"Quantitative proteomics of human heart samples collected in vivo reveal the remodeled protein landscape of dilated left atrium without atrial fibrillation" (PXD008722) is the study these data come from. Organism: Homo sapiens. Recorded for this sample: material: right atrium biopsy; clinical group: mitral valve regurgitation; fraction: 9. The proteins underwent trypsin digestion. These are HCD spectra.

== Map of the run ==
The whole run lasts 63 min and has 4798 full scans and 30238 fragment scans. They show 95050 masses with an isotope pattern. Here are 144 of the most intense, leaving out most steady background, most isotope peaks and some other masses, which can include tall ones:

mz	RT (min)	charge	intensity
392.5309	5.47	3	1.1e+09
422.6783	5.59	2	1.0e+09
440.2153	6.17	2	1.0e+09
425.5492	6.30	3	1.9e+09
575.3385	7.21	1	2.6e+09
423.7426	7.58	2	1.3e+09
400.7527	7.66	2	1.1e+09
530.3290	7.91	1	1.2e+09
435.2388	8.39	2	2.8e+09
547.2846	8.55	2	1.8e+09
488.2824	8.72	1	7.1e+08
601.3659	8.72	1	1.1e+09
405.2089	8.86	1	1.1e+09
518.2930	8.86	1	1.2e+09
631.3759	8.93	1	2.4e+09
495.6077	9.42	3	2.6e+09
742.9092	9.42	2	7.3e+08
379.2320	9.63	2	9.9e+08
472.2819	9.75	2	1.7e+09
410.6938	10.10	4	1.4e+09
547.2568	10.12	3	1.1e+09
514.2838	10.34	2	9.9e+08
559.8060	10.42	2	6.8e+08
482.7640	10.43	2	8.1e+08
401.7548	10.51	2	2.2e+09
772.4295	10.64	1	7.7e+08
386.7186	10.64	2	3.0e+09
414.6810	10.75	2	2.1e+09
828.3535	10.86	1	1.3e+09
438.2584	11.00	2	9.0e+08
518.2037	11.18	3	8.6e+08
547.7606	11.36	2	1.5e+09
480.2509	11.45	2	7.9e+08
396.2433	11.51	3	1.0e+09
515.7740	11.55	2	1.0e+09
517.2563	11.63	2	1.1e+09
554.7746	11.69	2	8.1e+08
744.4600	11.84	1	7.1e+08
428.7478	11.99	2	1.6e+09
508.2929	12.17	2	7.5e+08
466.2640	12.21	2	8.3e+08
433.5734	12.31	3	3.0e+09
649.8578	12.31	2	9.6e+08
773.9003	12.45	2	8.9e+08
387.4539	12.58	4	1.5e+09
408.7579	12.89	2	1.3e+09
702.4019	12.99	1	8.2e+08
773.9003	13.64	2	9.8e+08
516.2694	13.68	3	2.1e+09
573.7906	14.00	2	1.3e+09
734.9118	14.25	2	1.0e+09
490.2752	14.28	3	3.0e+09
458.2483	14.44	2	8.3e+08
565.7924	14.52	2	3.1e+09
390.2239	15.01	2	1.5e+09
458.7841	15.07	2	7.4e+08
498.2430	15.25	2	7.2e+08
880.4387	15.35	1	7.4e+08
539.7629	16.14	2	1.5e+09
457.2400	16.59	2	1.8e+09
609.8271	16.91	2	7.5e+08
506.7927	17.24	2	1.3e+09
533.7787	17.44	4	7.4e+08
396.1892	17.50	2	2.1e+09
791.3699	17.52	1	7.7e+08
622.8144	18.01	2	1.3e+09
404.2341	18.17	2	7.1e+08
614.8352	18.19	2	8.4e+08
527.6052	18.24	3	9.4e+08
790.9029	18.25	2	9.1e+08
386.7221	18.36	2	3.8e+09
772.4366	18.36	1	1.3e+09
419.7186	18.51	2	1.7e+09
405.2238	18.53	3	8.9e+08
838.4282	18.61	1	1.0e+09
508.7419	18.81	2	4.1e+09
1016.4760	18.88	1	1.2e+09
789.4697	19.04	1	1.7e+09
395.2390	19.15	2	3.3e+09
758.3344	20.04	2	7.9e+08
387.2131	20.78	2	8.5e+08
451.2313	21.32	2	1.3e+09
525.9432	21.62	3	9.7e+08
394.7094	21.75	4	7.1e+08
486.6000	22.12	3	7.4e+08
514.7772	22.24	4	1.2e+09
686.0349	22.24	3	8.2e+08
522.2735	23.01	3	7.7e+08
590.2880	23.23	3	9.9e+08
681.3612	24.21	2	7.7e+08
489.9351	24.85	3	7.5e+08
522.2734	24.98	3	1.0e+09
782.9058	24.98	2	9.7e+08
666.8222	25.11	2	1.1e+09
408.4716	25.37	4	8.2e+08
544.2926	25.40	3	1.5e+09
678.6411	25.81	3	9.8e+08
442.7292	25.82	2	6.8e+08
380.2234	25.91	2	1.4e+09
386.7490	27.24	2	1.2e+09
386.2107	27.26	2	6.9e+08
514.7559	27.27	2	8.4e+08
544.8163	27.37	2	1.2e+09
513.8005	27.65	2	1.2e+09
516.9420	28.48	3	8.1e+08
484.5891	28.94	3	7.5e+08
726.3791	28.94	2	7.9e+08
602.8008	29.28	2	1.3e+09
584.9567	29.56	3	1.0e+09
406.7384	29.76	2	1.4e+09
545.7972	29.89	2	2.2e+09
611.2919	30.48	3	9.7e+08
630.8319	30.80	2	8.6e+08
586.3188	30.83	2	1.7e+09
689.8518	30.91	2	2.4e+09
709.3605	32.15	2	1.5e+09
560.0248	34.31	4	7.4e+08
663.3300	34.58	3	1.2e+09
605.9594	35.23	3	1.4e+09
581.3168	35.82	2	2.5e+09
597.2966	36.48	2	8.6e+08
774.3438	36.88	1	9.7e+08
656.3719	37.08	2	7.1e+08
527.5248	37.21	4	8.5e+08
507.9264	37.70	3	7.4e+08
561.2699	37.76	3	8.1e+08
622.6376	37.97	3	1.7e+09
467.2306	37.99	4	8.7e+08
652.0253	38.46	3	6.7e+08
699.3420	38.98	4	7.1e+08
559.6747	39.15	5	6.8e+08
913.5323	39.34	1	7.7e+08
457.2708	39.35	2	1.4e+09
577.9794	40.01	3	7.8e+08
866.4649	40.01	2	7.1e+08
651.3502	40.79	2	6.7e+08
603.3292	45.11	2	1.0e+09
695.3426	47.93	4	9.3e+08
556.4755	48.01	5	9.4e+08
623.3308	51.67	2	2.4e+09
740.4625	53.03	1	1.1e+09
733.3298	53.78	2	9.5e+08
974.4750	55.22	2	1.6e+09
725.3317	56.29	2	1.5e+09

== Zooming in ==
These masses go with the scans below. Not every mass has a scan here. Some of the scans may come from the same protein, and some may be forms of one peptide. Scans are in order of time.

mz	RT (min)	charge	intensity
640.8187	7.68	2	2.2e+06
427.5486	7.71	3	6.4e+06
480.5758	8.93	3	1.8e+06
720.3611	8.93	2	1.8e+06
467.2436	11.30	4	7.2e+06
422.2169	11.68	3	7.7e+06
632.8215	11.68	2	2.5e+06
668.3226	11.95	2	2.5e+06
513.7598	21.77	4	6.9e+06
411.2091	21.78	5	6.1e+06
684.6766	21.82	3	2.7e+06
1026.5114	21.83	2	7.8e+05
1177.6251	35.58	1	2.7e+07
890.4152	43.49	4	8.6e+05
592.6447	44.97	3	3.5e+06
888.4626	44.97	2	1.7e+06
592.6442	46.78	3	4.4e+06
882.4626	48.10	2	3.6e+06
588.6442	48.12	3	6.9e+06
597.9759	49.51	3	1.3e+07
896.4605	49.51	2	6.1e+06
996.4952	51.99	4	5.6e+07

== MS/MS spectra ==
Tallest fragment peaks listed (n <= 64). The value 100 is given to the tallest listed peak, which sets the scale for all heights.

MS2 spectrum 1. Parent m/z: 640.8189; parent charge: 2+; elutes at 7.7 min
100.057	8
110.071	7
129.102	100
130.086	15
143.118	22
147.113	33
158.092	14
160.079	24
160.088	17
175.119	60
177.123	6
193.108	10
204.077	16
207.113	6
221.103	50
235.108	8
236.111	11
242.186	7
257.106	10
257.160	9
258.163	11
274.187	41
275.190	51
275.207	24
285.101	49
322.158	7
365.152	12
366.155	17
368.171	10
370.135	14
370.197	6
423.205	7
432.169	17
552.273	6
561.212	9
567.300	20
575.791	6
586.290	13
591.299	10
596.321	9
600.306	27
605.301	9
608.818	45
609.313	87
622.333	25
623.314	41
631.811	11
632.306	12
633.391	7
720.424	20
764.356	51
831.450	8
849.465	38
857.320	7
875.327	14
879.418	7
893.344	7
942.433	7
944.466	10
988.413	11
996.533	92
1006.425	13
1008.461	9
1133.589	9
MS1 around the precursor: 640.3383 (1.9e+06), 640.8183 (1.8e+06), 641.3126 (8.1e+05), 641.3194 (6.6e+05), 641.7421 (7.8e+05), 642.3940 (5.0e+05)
Peaks accounted for:
* 110.07 = imm. H
* 129.10 = y_1-H2O
* 130.09 = y_1-NH3
* 147.11 = y_1
* 221.10 = b_2-CH4SO
* 257.11 = a_2
* 275.21 = y_2
* 285.10 = b_2
* 368.17 = b_3-CH4SO
* 432.17 = b_3
* 561.21 = b_4
* 567.30 = y_10++
* 608.82 = parent-CH4SO++
* 631.81 = parent-H2O++
* 632.31 = parent-NH3++
* 633.39 = y_6
* 720.42 = y_7
* 831.45 = y_8-H2O
* 849.47 = y_8
* 875.33 = b_8-H2O
* 893.34 = b_8
* 942.43 = b_9-CH4SO
* 988.41 = b_9-H2O
* 996.53 = y_9
* 1006.43 = b_9
* 1133.59 = y_10
Best candidate: M(ox)HFESGSTLKK
P(correct): 99%
Alternatives: none close
Source protein: Ubiquitin carboxyl-terminal hydrolase isozyme L3 (UCHL3, P15374)

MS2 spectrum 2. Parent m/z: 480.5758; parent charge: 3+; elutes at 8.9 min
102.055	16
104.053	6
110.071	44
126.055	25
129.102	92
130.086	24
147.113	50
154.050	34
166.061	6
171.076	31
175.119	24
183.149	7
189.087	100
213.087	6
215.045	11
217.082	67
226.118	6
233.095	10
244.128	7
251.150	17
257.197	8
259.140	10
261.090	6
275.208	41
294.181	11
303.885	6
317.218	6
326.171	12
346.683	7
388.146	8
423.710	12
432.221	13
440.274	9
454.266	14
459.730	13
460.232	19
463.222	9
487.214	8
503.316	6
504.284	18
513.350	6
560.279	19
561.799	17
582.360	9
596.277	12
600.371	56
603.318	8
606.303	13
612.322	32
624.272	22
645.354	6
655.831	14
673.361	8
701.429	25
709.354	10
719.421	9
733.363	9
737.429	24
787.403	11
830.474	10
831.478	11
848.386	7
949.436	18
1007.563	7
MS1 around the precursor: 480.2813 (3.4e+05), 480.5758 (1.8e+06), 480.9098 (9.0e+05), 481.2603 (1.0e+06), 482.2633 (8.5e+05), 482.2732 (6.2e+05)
Peaks accounted for:
* 102.06 = imm. E
* 110.07 = imm. H
* 129.10 = y_1-H2O
* 130.09 = y_1-NH3
* 147.11 = y_1
* 189.09 = a_2
* 217.08 = b_2
* 244.13 = DK internal
* 257.20 = y_2-H2O
* 275.21 = y_2
* 326.17 = PLD internal
* 388.15 = TDGN internal
* 454.27 = PLDK internal
* 503.32 = y_4
* 504.28 = y_9++
* 561.80 = y_10++
* 582.36 = y_5-H2O
* 600.37 = y_5
* 603.32 = y_11-H2O++
* 612.32 = y_11++
* 719.42 = y_6-H2O
* 737.43 = y_6
* 1007.56 = y_9
Best candidate: SETDGNVHPLDKK
P(correct): 99%
Alternatives: none close
Source protein: Microtubule-actin cross-linking factor 1, isoforms 1/2/3/4/5 (MACF1, Q9UPN3)
Probably co-isolated: MESTIKPR (2+, m/z 481.26): y_1 175.12, b_2 261.09, y_4 513.35, y_6 701.43, b_7 787.40, y_7 830.47

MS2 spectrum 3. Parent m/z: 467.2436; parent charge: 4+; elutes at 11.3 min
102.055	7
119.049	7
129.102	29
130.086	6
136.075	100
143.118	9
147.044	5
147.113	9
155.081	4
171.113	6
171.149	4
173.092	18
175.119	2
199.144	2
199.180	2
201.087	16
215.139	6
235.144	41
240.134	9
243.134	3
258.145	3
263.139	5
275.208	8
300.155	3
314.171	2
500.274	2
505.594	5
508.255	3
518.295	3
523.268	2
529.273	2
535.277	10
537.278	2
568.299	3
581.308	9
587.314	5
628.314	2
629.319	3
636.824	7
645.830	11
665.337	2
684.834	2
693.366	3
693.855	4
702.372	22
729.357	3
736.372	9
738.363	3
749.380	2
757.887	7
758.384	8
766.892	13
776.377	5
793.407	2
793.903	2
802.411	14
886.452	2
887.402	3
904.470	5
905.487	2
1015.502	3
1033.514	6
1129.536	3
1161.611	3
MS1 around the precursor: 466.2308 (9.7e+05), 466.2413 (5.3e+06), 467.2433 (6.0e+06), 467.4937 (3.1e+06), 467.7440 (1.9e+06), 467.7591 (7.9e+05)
Peaks accounted for: nothing assigned
Best candidate: no confident match

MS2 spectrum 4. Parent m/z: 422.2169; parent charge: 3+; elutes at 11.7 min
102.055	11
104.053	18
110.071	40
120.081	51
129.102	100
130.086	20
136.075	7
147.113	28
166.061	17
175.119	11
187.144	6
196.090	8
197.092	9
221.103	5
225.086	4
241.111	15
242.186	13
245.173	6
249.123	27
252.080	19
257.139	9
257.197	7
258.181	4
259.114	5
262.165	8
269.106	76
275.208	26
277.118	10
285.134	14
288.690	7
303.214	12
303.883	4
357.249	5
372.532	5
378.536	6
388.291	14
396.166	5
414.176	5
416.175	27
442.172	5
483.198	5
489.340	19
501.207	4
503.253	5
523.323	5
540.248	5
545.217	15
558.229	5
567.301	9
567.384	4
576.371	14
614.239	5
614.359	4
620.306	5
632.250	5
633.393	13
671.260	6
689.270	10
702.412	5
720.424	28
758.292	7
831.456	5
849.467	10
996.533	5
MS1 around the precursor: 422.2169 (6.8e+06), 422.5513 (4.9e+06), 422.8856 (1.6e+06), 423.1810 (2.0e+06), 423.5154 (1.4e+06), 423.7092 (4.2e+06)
Against scan 1, the neutral mass is about 15.99 Da lighter. Shared peaks include that scan's y_1, y_2, y_6, y_7, y_8, y_9 and y_10++. Shifted by that mass: scan 1's b_2 to 269.11, b_3 to 416.18, b_4 to 545.22.
Peaks accounted for:
* 102.06 = imm. E
* 104.05 = imm. M
* 110.07 = imm. H
* 120.08 = imm. F
* 129.10 = y_1-H2O
* 130.09 = y_1-NH3
* 147.11 = y_1
* 241.11 = a_2
* 242.19 = LK internal
* 245.17 = y_4++
* 249.12 = FE-CO internal
* 257.14 = HF-CO internal
* 257.20 = y_2-H2O
* 258.18 = y_2-NH3
* 269.11 = b_2
* 275.21 = y_2
* 277.12 = FE internal
* 285.13 = HF internal
* 288.69 = y_5++
* 378.54 = y_10+++
* 388.29 = y_3
* 396.17 = HFE-H2O internal
* 414.18 = HFE internal
* 416.18 = b_3
* 489.34 = y_4
* 501.21 = HFES internal
* 545.22 = b_4
* 567.30 = y_10++
* 576.37 = y_5
* 614.24 = b_5-H2O
* 632.25 = b_5
* 633.39 = y_6
* 671.26 = b_6-H2O
* 689.27 = b_6
* 702.41 = y_7-H2O
* 720.42 = y_7
* 758.29 = b_7-H2O
* 831.46 = y_8-H2O
* 849.47 = y_8
* 996.53 = y_9
Best candidate: MHFESGSTLKK
P(correct): 99%
Alternatives: none close
Source protein: Ubiquitin carboxyl-terminal hydrolase isozyme L3 (UCHL3, P15374)

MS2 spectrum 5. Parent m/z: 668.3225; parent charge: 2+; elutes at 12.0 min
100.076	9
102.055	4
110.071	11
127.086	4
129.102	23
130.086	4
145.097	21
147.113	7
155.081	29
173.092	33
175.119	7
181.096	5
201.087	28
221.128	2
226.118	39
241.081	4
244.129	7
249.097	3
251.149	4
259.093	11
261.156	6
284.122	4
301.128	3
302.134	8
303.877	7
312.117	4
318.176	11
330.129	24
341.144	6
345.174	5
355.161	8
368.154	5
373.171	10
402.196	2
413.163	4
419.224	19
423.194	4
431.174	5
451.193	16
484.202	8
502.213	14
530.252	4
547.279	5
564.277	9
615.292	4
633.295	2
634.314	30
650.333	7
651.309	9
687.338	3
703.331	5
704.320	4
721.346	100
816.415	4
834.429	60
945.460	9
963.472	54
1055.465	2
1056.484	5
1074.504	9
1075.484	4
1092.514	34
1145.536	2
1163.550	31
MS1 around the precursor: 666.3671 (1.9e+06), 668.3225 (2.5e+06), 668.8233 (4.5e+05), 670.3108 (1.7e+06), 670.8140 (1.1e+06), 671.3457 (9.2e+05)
Peaks accounted for:
* 102.06 = imm. E
* 129.10 = y_1-H2O
* 130.09 = y_1-NH3
* 145.10 = a_2
* 147.11 = y_1
* 155.08 = b_2-H2O
* 173.09 = b_2
* 201.09 = AE internal
* 226.12 = b_3-H2O
* 241.08 = EQ(deam)-H2O internal
* 244.13 = b_3
* 259.09 = EQ(deam) internal
* 261.16 = y_2
* 284.12 = TAE-H2O internal
* 302.13 = TAE internal
* 312.12 = AEQ(deam)-H2O internal
* 318.18 = y_3
* 330.13 = AEQ(deam) internal
* 345.17 = a_4
* 355.16 = b_4-H2O
* 373.17 = b_4
* 402.20 = y_4-NH3
* 419.22 = y_4
* 431.17 = TAEQ(deam) internal
* 484.20 = b_5-H2O
* 502.21 = b_5
* 530.25 = y_5-NH3
* 547.28 = y_5
* 615.29 = b_6
* 634.31 = y_6
* 703.33 = y_7-H2O
* 704.32 = y_7-NH3
* 721.35 = y_7
* 816.42 = y_8-H2O
* 834.43 = y_8
* 945.46 = y_9-H2O
* 963.47 = y_9
* 1074.50 = y_10-H2O
* 1075.48 = b_11
* 1092.51 = y_10
* 1145.54 = y_11-H2O
* 1163.55 = y_11
Best candidate: ATAEQ(deam)ISSQTGNK
P(correct): 99%
Alternatives: none close
Source protein: 2,4-dienoyl-CoA reductase [(3E)-enoyl-CoA-producing], mitochondrial (DECR1, Q16698)

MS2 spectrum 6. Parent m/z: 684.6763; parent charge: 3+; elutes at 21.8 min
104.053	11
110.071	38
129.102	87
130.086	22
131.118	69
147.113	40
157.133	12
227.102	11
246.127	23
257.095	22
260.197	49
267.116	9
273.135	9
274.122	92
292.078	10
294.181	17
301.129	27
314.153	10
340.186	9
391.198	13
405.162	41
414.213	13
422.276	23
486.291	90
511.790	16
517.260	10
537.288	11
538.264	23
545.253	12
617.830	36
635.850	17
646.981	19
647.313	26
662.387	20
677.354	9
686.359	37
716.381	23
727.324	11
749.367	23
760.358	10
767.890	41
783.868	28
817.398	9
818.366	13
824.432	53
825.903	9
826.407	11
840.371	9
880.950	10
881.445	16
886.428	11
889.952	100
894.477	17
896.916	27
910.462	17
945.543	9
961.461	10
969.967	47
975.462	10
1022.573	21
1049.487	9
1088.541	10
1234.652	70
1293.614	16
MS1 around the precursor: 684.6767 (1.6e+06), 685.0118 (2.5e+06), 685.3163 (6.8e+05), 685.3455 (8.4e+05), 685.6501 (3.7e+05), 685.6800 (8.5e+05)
Peaks accounted for:
* 104.05 = imm. M
* 110.07 = imm. H
* 129.10 = y_1-H2O
* 130.09 = y_1-NH3
* 147.11 = y_1
* 227.10 = PE internal
* 246.13 = a_2
* 260.20 = y_2
* 273.14 = YH-CO internal
* 274.12 = b_2
* 292.08 = C(cam)M internal
* 301.13 = YH internal
* 340.19 = PEL internal
* 405.16 = b_3
* 414.21 = LYH internal
* 486.29 = y_4
* 511.79 = y_8++
* 537.29 = DKHR internal
* 545.25 = MLYH internal
* 617.83 = y_10++
* 646.98 = y_15+++
* 647.31 = y_15+++ isotope
* 677.35 = y_11-H2O++
* 686.36 = y_11++
* 749.37 = PDKHRD internal
* 767.89 = y_12++
* 783.87 = b_12++
* 818.37 = b_6
* 824.43 = y_13++
* 880.95 = y_14-H2O++
* 881.45 = y_14-NH3++
* 889.95 = y_14++
* 894.48 = y_7
* 896.92 = b_14++
* 961.46 = y_15-NH3++
* 969.97 = y_15++
* 1022.57 = y_8
* 1234.65 = y_10
Best candidate: LC(cam)MLYHPDKHRDPELK
P(correct): 99%
Alternatives: none close
Source protein: DnaJ homolog subfamily C member 11 (DNAJC11, Q9NVH1)

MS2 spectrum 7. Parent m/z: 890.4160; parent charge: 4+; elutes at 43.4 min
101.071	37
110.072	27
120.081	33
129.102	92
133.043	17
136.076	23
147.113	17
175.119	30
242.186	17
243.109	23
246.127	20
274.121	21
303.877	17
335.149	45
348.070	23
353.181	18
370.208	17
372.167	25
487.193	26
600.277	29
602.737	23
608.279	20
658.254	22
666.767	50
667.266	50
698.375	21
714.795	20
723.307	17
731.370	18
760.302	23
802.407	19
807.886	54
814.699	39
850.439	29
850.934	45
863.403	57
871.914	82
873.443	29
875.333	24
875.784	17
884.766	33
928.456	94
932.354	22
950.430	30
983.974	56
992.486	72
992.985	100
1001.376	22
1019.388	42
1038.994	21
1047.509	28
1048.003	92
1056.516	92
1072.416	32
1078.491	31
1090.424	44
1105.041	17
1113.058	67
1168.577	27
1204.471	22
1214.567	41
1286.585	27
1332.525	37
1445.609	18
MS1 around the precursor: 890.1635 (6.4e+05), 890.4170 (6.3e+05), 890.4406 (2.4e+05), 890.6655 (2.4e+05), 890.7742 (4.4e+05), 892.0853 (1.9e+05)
Peaks accounted for:
* 101.07 = imm. Q
* 110.07 = imm. H
* 133.04 = imm. C(cam)
* 136.08 = imm. Y
* 175.12 = y_1
* 243.11 = NQ internal
* 246.13 = LC(cam)-CO internal
* 274.12 = LC(cam) internal
* 335.15 = y_2
* 370.21 = QLQ internal
* 372.17 = b_3
* 487.19 = b_4
* 600.28 = b_5
* 602.74 = b_11++
* 608.28 = y_9++
* 658.25 = b_12-NH3++
* 666.77 = b_12++
* 667.27 = b_12++ isotope
* 714.80 = b_13-NH3++
* 723.31 = b_13++
* 760.30 = b_6
* 807.89 = y_13++
* 863.40 = y_14-NH3++
* 871.91 = y_14++
* 875.33 = b_7
* 928.46 = y_15++
* 932.35 = b_8
* 950.43 = y_7
* 983.97 = y_16-NH3++
* 992.49 = y_16++
* 992.99 = y_16++ isotope
* 1001.38 = b_9-H2O
* 1019.39 = b_9
* 1047.51 = y_17-H2O++
* 1048.00 = y_17-NH3++
* 1056.52 = y_17++
* 1072.42 = b_10-H2O
* 1078.49 = y_8
* 1090.42 = b_10
* 1113.06 = y_18++
* 1168.58 = y_19-NH3++
* 1204.47 = b_11
* 1286.59 = y_10
* 1332.53 = b_12
* 1445.61 = b_13
Best candidate: AYHDLC(cam)DGSANQLQQLQSQLAHQTEQKEC(cam)R selected as M+2
P(correct): 99%
Alternatives: none close
Source protein: Microtubule-actin cross-linking factor 1, isoforms 1/2/3/4/5 (MACF1, Q9UPN3)

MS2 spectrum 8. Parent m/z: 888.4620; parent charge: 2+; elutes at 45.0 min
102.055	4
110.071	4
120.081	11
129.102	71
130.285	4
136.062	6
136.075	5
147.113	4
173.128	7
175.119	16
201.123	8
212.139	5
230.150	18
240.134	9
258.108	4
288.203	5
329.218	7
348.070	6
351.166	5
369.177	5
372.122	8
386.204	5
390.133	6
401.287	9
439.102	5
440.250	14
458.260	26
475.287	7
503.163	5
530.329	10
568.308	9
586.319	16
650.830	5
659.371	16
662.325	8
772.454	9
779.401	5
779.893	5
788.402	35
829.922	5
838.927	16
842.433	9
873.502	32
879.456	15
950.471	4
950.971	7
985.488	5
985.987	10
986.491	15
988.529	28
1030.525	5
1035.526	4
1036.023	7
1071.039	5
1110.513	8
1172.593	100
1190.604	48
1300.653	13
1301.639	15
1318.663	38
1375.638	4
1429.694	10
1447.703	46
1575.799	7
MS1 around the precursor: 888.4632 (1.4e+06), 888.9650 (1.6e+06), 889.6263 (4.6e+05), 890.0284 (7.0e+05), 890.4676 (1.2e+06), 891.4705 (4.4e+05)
Peaks accounted for:
* 102.06 = imm. E
* 173.13 = a_2
* 175.12 = y_1
* 201.12 = b_2
* 212.14 = TK-H2O internal
* 230.15 = TK internal
* 258.11 = EQ internal
* 288.20 = y_2
* 329.22 = b_3
* 386.20 = KEQ internal
* 401.29 = y_3
* 440.25 = b_4-H2O
* 458.26 = b_4
* 530.33 = y_4
* 568.31 = b_5-H2O
* 586.32 = b_5
* 650.83 = y_10-H2O++
* 659.37 = y_5
* 772.45 = y_6
* 779.40 = y_12-H2O++
* 779.89 = y_12-NH3++
* 829.92 = y_13-H2O++
* 838.93 = y_13++
* 873.50 = y_7
* 879.46 = parent-H2O++
* 988.53 = y_8
* 1172.59 = y_9-H2O
* 1190.60 = y_9
* 1300.65 = y_10-H2O
* 1301.64 = y_10-NH3
* 1318.66 = y_10
* 1375.64 = b_11
* 1429.69 = y_11-H2O
* 1447.70 = y_11
* 1575.80 = y_12
Best candidate: VTKEQW(ox)DTIEELIR
P(correct): 90%
Alternatives: none close
Source protein: 2,4-dienoyl-CoA reductase [(3E)-enoyl-CoA-producing], mitochondrial (DECR1, Q16698)

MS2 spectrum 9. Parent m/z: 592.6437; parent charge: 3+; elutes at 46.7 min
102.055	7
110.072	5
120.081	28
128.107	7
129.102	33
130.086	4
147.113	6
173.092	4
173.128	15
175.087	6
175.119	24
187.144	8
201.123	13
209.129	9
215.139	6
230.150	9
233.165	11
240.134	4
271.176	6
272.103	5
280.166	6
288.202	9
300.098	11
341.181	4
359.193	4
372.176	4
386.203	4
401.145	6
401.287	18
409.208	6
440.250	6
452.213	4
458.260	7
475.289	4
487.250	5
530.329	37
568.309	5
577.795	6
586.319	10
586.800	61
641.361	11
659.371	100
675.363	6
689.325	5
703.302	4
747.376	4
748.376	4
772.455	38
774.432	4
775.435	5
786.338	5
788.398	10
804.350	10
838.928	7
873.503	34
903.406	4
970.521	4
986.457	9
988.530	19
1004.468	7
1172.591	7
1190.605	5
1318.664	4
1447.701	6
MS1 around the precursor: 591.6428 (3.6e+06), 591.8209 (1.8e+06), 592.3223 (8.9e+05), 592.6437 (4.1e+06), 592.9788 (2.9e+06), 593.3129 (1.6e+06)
Same neutral mass as scan 8, in a different charge state, but 2 min later. Recurring here: that scan's y_5, y_6, y_7, y_8, y_9, y_10, y_11 and y_13++.
Peaks accounted for:
* 102.06 = imm. E
* 173.13 = a_2
* 175.12 = y_1
* 187.14 = TI-CO internal
* 201.12 = b_2
* 215.14 = TI internal
* 230.15 = TK internal
* 271.18 = y_2-NH3
* 288.20 = y_2
* 341.18 = TKE-H2O internal
* 359.19 = TKE internal
* 372.18 = IEE internal
* 386.20 = KEQ internal
* 401.29 = y_3
* 440.25 = b_4-H2O
* 452.21 = b_7++
* 458.26 = b_4
* 487.25 = TKEQ internal
* 530.33 = y_4
* 568.31 = b_5-H2O
* 586.32 = b_5
* 586.80 = y_9-H2O++
* 641.36 = y_5-H2O
* 659.37 = y_5
* 772.46 = y_6
* 788.40 = b_6
* 838.93 = y_13++
* 873.50 = y_7
* 970.52 = y_8-H2O
* 986.46 = b_8-H2O
* 988.53 = y_8
* 1004.47 = b_8
* 1172.59 = y_9-H2O
* 1190.61 = y_9
* 1318.66 = y_10
* 1447.70 = y_11
Best candidate: VTKEQW(ox)DTIEELIR
P(correct): 90%
Alternatives: none close
Source protein: 2,4-dienoyl-CoA reductase [(3E)-enoyl-CoA-producing], mitochondrial (DECR1, Q16698)

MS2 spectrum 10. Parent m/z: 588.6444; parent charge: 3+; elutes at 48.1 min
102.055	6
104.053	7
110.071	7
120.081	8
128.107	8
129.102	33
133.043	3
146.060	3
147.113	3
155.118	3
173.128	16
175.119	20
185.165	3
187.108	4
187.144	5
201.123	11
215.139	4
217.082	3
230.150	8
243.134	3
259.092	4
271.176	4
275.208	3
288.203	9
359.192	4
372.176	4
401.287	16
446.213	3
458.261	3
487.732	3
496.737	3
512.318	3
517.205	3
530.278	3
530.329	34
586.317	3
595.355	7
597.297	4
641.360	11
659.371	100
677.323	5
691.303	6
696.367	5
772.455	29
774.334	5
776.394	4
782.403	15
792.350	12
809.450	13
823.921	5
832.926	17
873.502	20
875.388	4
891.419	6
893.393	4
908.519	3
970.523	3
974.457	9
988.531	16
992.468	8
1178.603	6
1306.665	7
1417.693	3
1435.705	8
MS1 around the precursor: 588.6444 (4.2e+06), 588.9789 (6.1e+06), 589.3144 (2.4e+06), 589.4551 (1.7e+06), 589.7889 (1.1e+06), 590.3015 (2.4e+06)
Compared with scan 9, this peptide measures about 12.00 Da lighter. Recurring here: that scan's y_1, y_2, y_3, y_4, y_5, y_6, y_7 and y_8. Shifted by that mass, divided by the ion's charge: scan 9's b_6 to 776.39, b_7++ to 446.21, b_8 to 992.47, y_9 to 1178.60, y_10 to 1306.67.
Peaks accounted for:
* 102.06 = imm. E
* 173.13 = a_2
* 175.12 = y_1
* 187.14 = TI-CO internal
* 201.12 = b_2
* 215.14 = TI internal
* 217.08 = DT internal
* 230.15 = TK internal
* 243.13 = IE internal
* 259.09 = EE internal
* 271.18 = y_2-NH3
* 288.20 = y_2
* 359.19 = TKE internal
* 372.18 = IEE internal
* 401.29 = y_3
* 446.21 = b_7++
* 458.26 = b_4
* 487.73 = b_8-H2O++
* 496.74 = b_8++
* 512.32 = y_4-H2O
* 530.33 = y_4
* 586.32 = b_5
* 641.36 = y_5-H2O
* 659.37 = y_5
* 772.46 = y_6
* 776.39 = b_6
* 782.40 = y_12++
* 823.92 = y_13-H2O++
* 832.93 = y_13++
* 873.50 = y_7
* 891.42 = b_7
* 970.52 = y_8-H2O
* 974.46 = b_8-H2O
* 988.53 = y_8
* 992.47 = b_8
* 1178.60 = y_9
* 1306.67 = y_10
* 1417.69 = y_11-H2O
* 1435.71 = y_11
Best candidate: VTKEQW(kyn)DTIEELIR
P(correct): 90%
Alternatives: none close
Source protein: 2,4-dienoyl-CoA reductase [(3E)-enoyl-CoA-producing], mitochondrial (DECR1, Q16698)

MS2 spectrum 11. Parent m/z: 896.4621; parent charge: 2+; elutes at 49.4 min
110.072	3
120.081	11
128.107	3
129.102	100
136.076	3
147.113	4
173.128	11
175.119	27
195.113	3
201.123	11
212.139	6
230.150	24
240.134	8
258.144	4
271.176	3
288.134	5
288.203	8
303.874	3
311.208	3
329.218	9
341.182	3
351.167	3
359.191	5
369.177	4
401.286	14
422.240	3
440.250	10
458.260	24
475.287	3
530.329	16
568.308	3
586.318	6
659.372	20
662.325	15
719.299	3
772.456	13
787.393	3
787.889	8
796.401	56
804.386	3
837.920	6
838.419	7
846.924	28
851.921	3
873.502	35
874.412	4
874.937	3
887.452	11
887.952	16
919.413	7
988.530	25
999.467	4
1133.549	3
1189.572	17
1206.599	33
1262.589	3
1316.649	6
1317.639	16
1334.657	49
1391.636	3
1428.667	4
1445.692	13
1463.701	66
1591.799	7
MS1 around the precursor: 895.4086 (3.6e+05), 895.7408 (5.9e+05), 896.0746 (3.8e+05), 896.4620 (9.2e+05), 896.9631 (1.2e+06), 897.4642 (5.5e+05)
Compared with scan 8, the neutral mass is about 16.00 Da heavier. Recurring here: that scan's y_1, y_2, y_3, y_4, y_5, y_6, y_7 and y_8. Moved by the same mass: that scan's b_11 to 1391.64, y_9 to 1206.60, y_10 to 1334.66, y_11 to 1463.70, y_12 to 1591.80.
Peaks accounted for:
* 173.13 = a_2
* 175.12 = y_1
* 201.12 = b_2
* 212.14 = TK-H2O internal
* 230.15 = TK internal
* 240.13 = KE-H2O internal
* 258.14 = KE internal
* 271.18 = y_2-NH3
* 288.20 = y_2
* 311.21 = b_3-H2O
* 329.22 = b_3
* 341.18 = TKE-H2O internal
* 359.19 = TKE internal
* 401.29 = y_3
* 440.25 = b_4-H2O
* 458.26 = b_4
* 530.33 = y_4
* 568.31 = b_5-H2O
* 586.32 = b_5
* 659.37 = y_5
* 772.46 = y_6
* 787.39 = y_12-H2O++
* 787.89 = y_12-NH3++
* 796.40 = y_12++
* 804.39 = b_6
* 837.92 = y_13-H2O++
* 838.42 = y_13-NH3++
* 846.92 = y_13++
* 873.50 = y_7
* 887.45 = parent-H2O++
* 887.95 = parent-NH3++
* 919.41 = b_7
* 988.53 = y_8
* 1133.55 = b_9
* 1189.57 = y_9-NH3
* 1206.60 = y_9
* 1262.59 = b_10
* 1316.65 = y_10-H2O
* 1317.64 = y_10-NH3
* 1334.66 = y_10
* 1391.64 = b_11
* 1445.69 = y_11-H2O
* 1463.70 = y_11
* 1591.80 = y_12
Best candidate: VTKEQW(diox)DTIEELIR
P(correct): 90%
Alternatives: none close
Source protein: 2,4-dienoyl-CoA reductase [(3E)-enoyl-CoA-producing], mitochondrial (DECR1, Q16698)

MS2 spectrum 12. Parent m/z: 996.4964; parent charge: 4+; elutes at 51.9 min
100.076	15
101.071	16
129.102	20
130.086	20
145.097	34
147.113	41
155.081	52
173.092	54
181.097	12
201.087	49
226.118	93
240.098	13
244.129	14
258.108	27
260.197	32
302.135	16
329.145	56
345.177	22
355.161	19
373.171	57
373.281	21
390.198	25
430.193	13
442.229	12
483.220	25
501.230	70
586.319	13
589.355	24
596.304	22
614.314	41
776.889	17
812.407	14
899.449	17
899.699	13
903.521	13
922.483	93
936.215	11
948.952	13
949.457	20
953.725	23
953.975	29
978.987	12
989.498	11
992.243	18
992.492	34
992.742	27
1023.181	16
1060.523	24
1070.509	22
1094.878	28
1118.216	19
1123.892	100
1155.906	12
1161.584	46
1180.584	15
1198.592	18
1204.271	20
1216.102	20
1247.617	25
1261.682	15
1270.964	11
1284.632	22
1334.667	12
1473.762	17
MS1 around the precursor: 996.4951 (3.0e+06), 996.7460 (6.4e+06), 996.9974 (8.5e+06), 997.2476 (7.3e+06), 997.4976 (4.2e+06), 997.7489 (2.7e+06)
Relative to scan 5, the neutral mass is about 2647.33 Da heavier. Recurring here: that scan's b_2, b_3, b_4 and y_1.
Peaks accounted for:
* 101.07 = imm. Q
* 129.10 = y_1-H2O
* 130.09 = y_1-NH3
* 145.10 = a_2
* 147.11 = y_1
* 155.08 = b_2-H2O
* 173.09 = b_2
* 201.09 = AE internal
* 226.12 = b_3-H2O
* 240.10 = EQ-H2O internal
* 244.13 = b_3
* 258.11 = EQ internal
* 260.20 = y_2
* 302.14 = TAE internal
* 329.15 = AEQ internal
* 345.18 = a_4
* 355.16 = b_4-H2O
* 373.17 = b_4
* 373.28 = y_3
* 430.19 = TAEQ internal
* 442.23 = AEQI internal
* 483.22 = b_5-H2O
* 501.23 = b_5
* 586.32 = a_6
* 589.36 = y_5
* 596.30 = b_6-H2O
* 614.31 = b_6
* 776.89 = b_15++
* 812.41 = b_16++
* 903.52 = y_8
* 922.48 = y_16++
* 989.50 = y_26+++
* 992.24 = parent-NH3++++
* 992.49 = parent-NH3++++ isotope
* 992.74 = parent-NH3++++ 2nd isotope
* 1023.18 = y_27+++
* 1070.51 = b_20++
* 1094.88 = y_29+++
* 1123.89 = y_30+++
* 1161.58 = y_31+++
* 1180.58 = y_20++
* 1204.27 = y_32+++
* 1216.10 = y_21++
* 1261.68 = y_11
* 1270.96 = y_34+++
* 1284.63 = y_22++
* 1473.76 = y_13
Best candidate: ATAEQISSQTGNKVHAIQC(cam)DVRDPDMVQNTVSELIK
P(correct): 99%
Alternatives: none close
Source protein: 2,4-dienoyl-CoA reductase [(3E)-enoyl-CoA-producing], mitochondrial (DECR1, Q16698)

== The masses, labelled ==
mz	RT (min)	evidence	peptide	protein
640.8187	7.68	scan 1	M(ox)HFESGSTLKK	UCHL3
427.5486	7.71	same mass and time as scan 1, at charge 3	M(ox)HFESGSTLKK	UCHL3
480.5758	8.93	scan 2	SETDGNVHPLDKK	MACF1
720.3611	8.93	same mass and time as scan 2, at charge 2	SETDGNVHPLDKK	MACF1
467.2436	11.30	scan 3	no label	-
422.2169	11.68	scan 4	MHFESGSTLKK	UCHL3
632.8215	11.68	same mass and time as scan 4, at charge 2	MHFESGSTLKK	UCHL3
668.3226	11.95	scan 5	ATAEQ(deam)ISSQTGNK	DECR1
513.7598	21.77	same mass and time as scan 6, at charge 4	LC(cam)MLYHPDKHRDPELK	DNAJC11
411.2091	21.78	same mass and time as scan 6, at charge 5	LC(cam)MLYHPDKHRDPELK	DNAJC11
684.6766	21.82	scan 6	LC(cam)MLYHPDKHRDPELK	DNAJC11
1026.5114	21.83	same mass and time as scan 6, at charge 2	LC(cam)MLYHPDKHRDPELK	DNAJC11
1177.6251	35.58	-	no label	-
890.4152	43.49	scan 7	AYHDLC(cam)DGSANQLQQLQSQLAHQTEQKEC(cam)R selected as M+2	MACF1
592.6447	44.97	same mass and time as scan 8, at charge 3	VTKEQW(ox)DTIEELIR	DECR1
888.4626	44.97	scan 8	VTKEQW(ox)DTIEELIR	DECR1
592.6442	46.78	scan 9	VTKEQW(ox)DTIEELIR	DECR1
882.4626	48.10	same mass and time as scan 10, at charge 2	VTKEQW(kyn)DTIEELIR	DECR1
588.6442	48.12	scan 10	VTKEQW(kyn)DTIEELIR	DECR1
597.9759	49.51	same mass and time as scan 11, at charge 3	VTKEQW(diox)DTIEELIR	DECR1
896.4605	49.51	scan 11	VTKEQW(diox)DTIEELIR	DECR1
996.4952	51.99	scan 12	ATAEQISSQTGNKVHAIQC(cam)DVRDPDMVQNTVSELIK	DECR1

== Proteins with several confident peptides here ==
- Scans 2 and 7: 2 peptides of Microtubule-actin cross-linking factor 1, isoforms 1/2/3/4/5 (MACF1, Q9UPN3). These scans cover residues 1517-1546 and 2220-2232 of its 7388 residues.
- Scans 5, 8, 9, 10, 11 and 12: 3 peptides of 2,4-dienoyl-CoA reductase [(3E)-enoyl-CoA-producing], mitochondrial (DECR1, Q16698). These scans cover residues 98-133 and 317-330 of its 335 residues.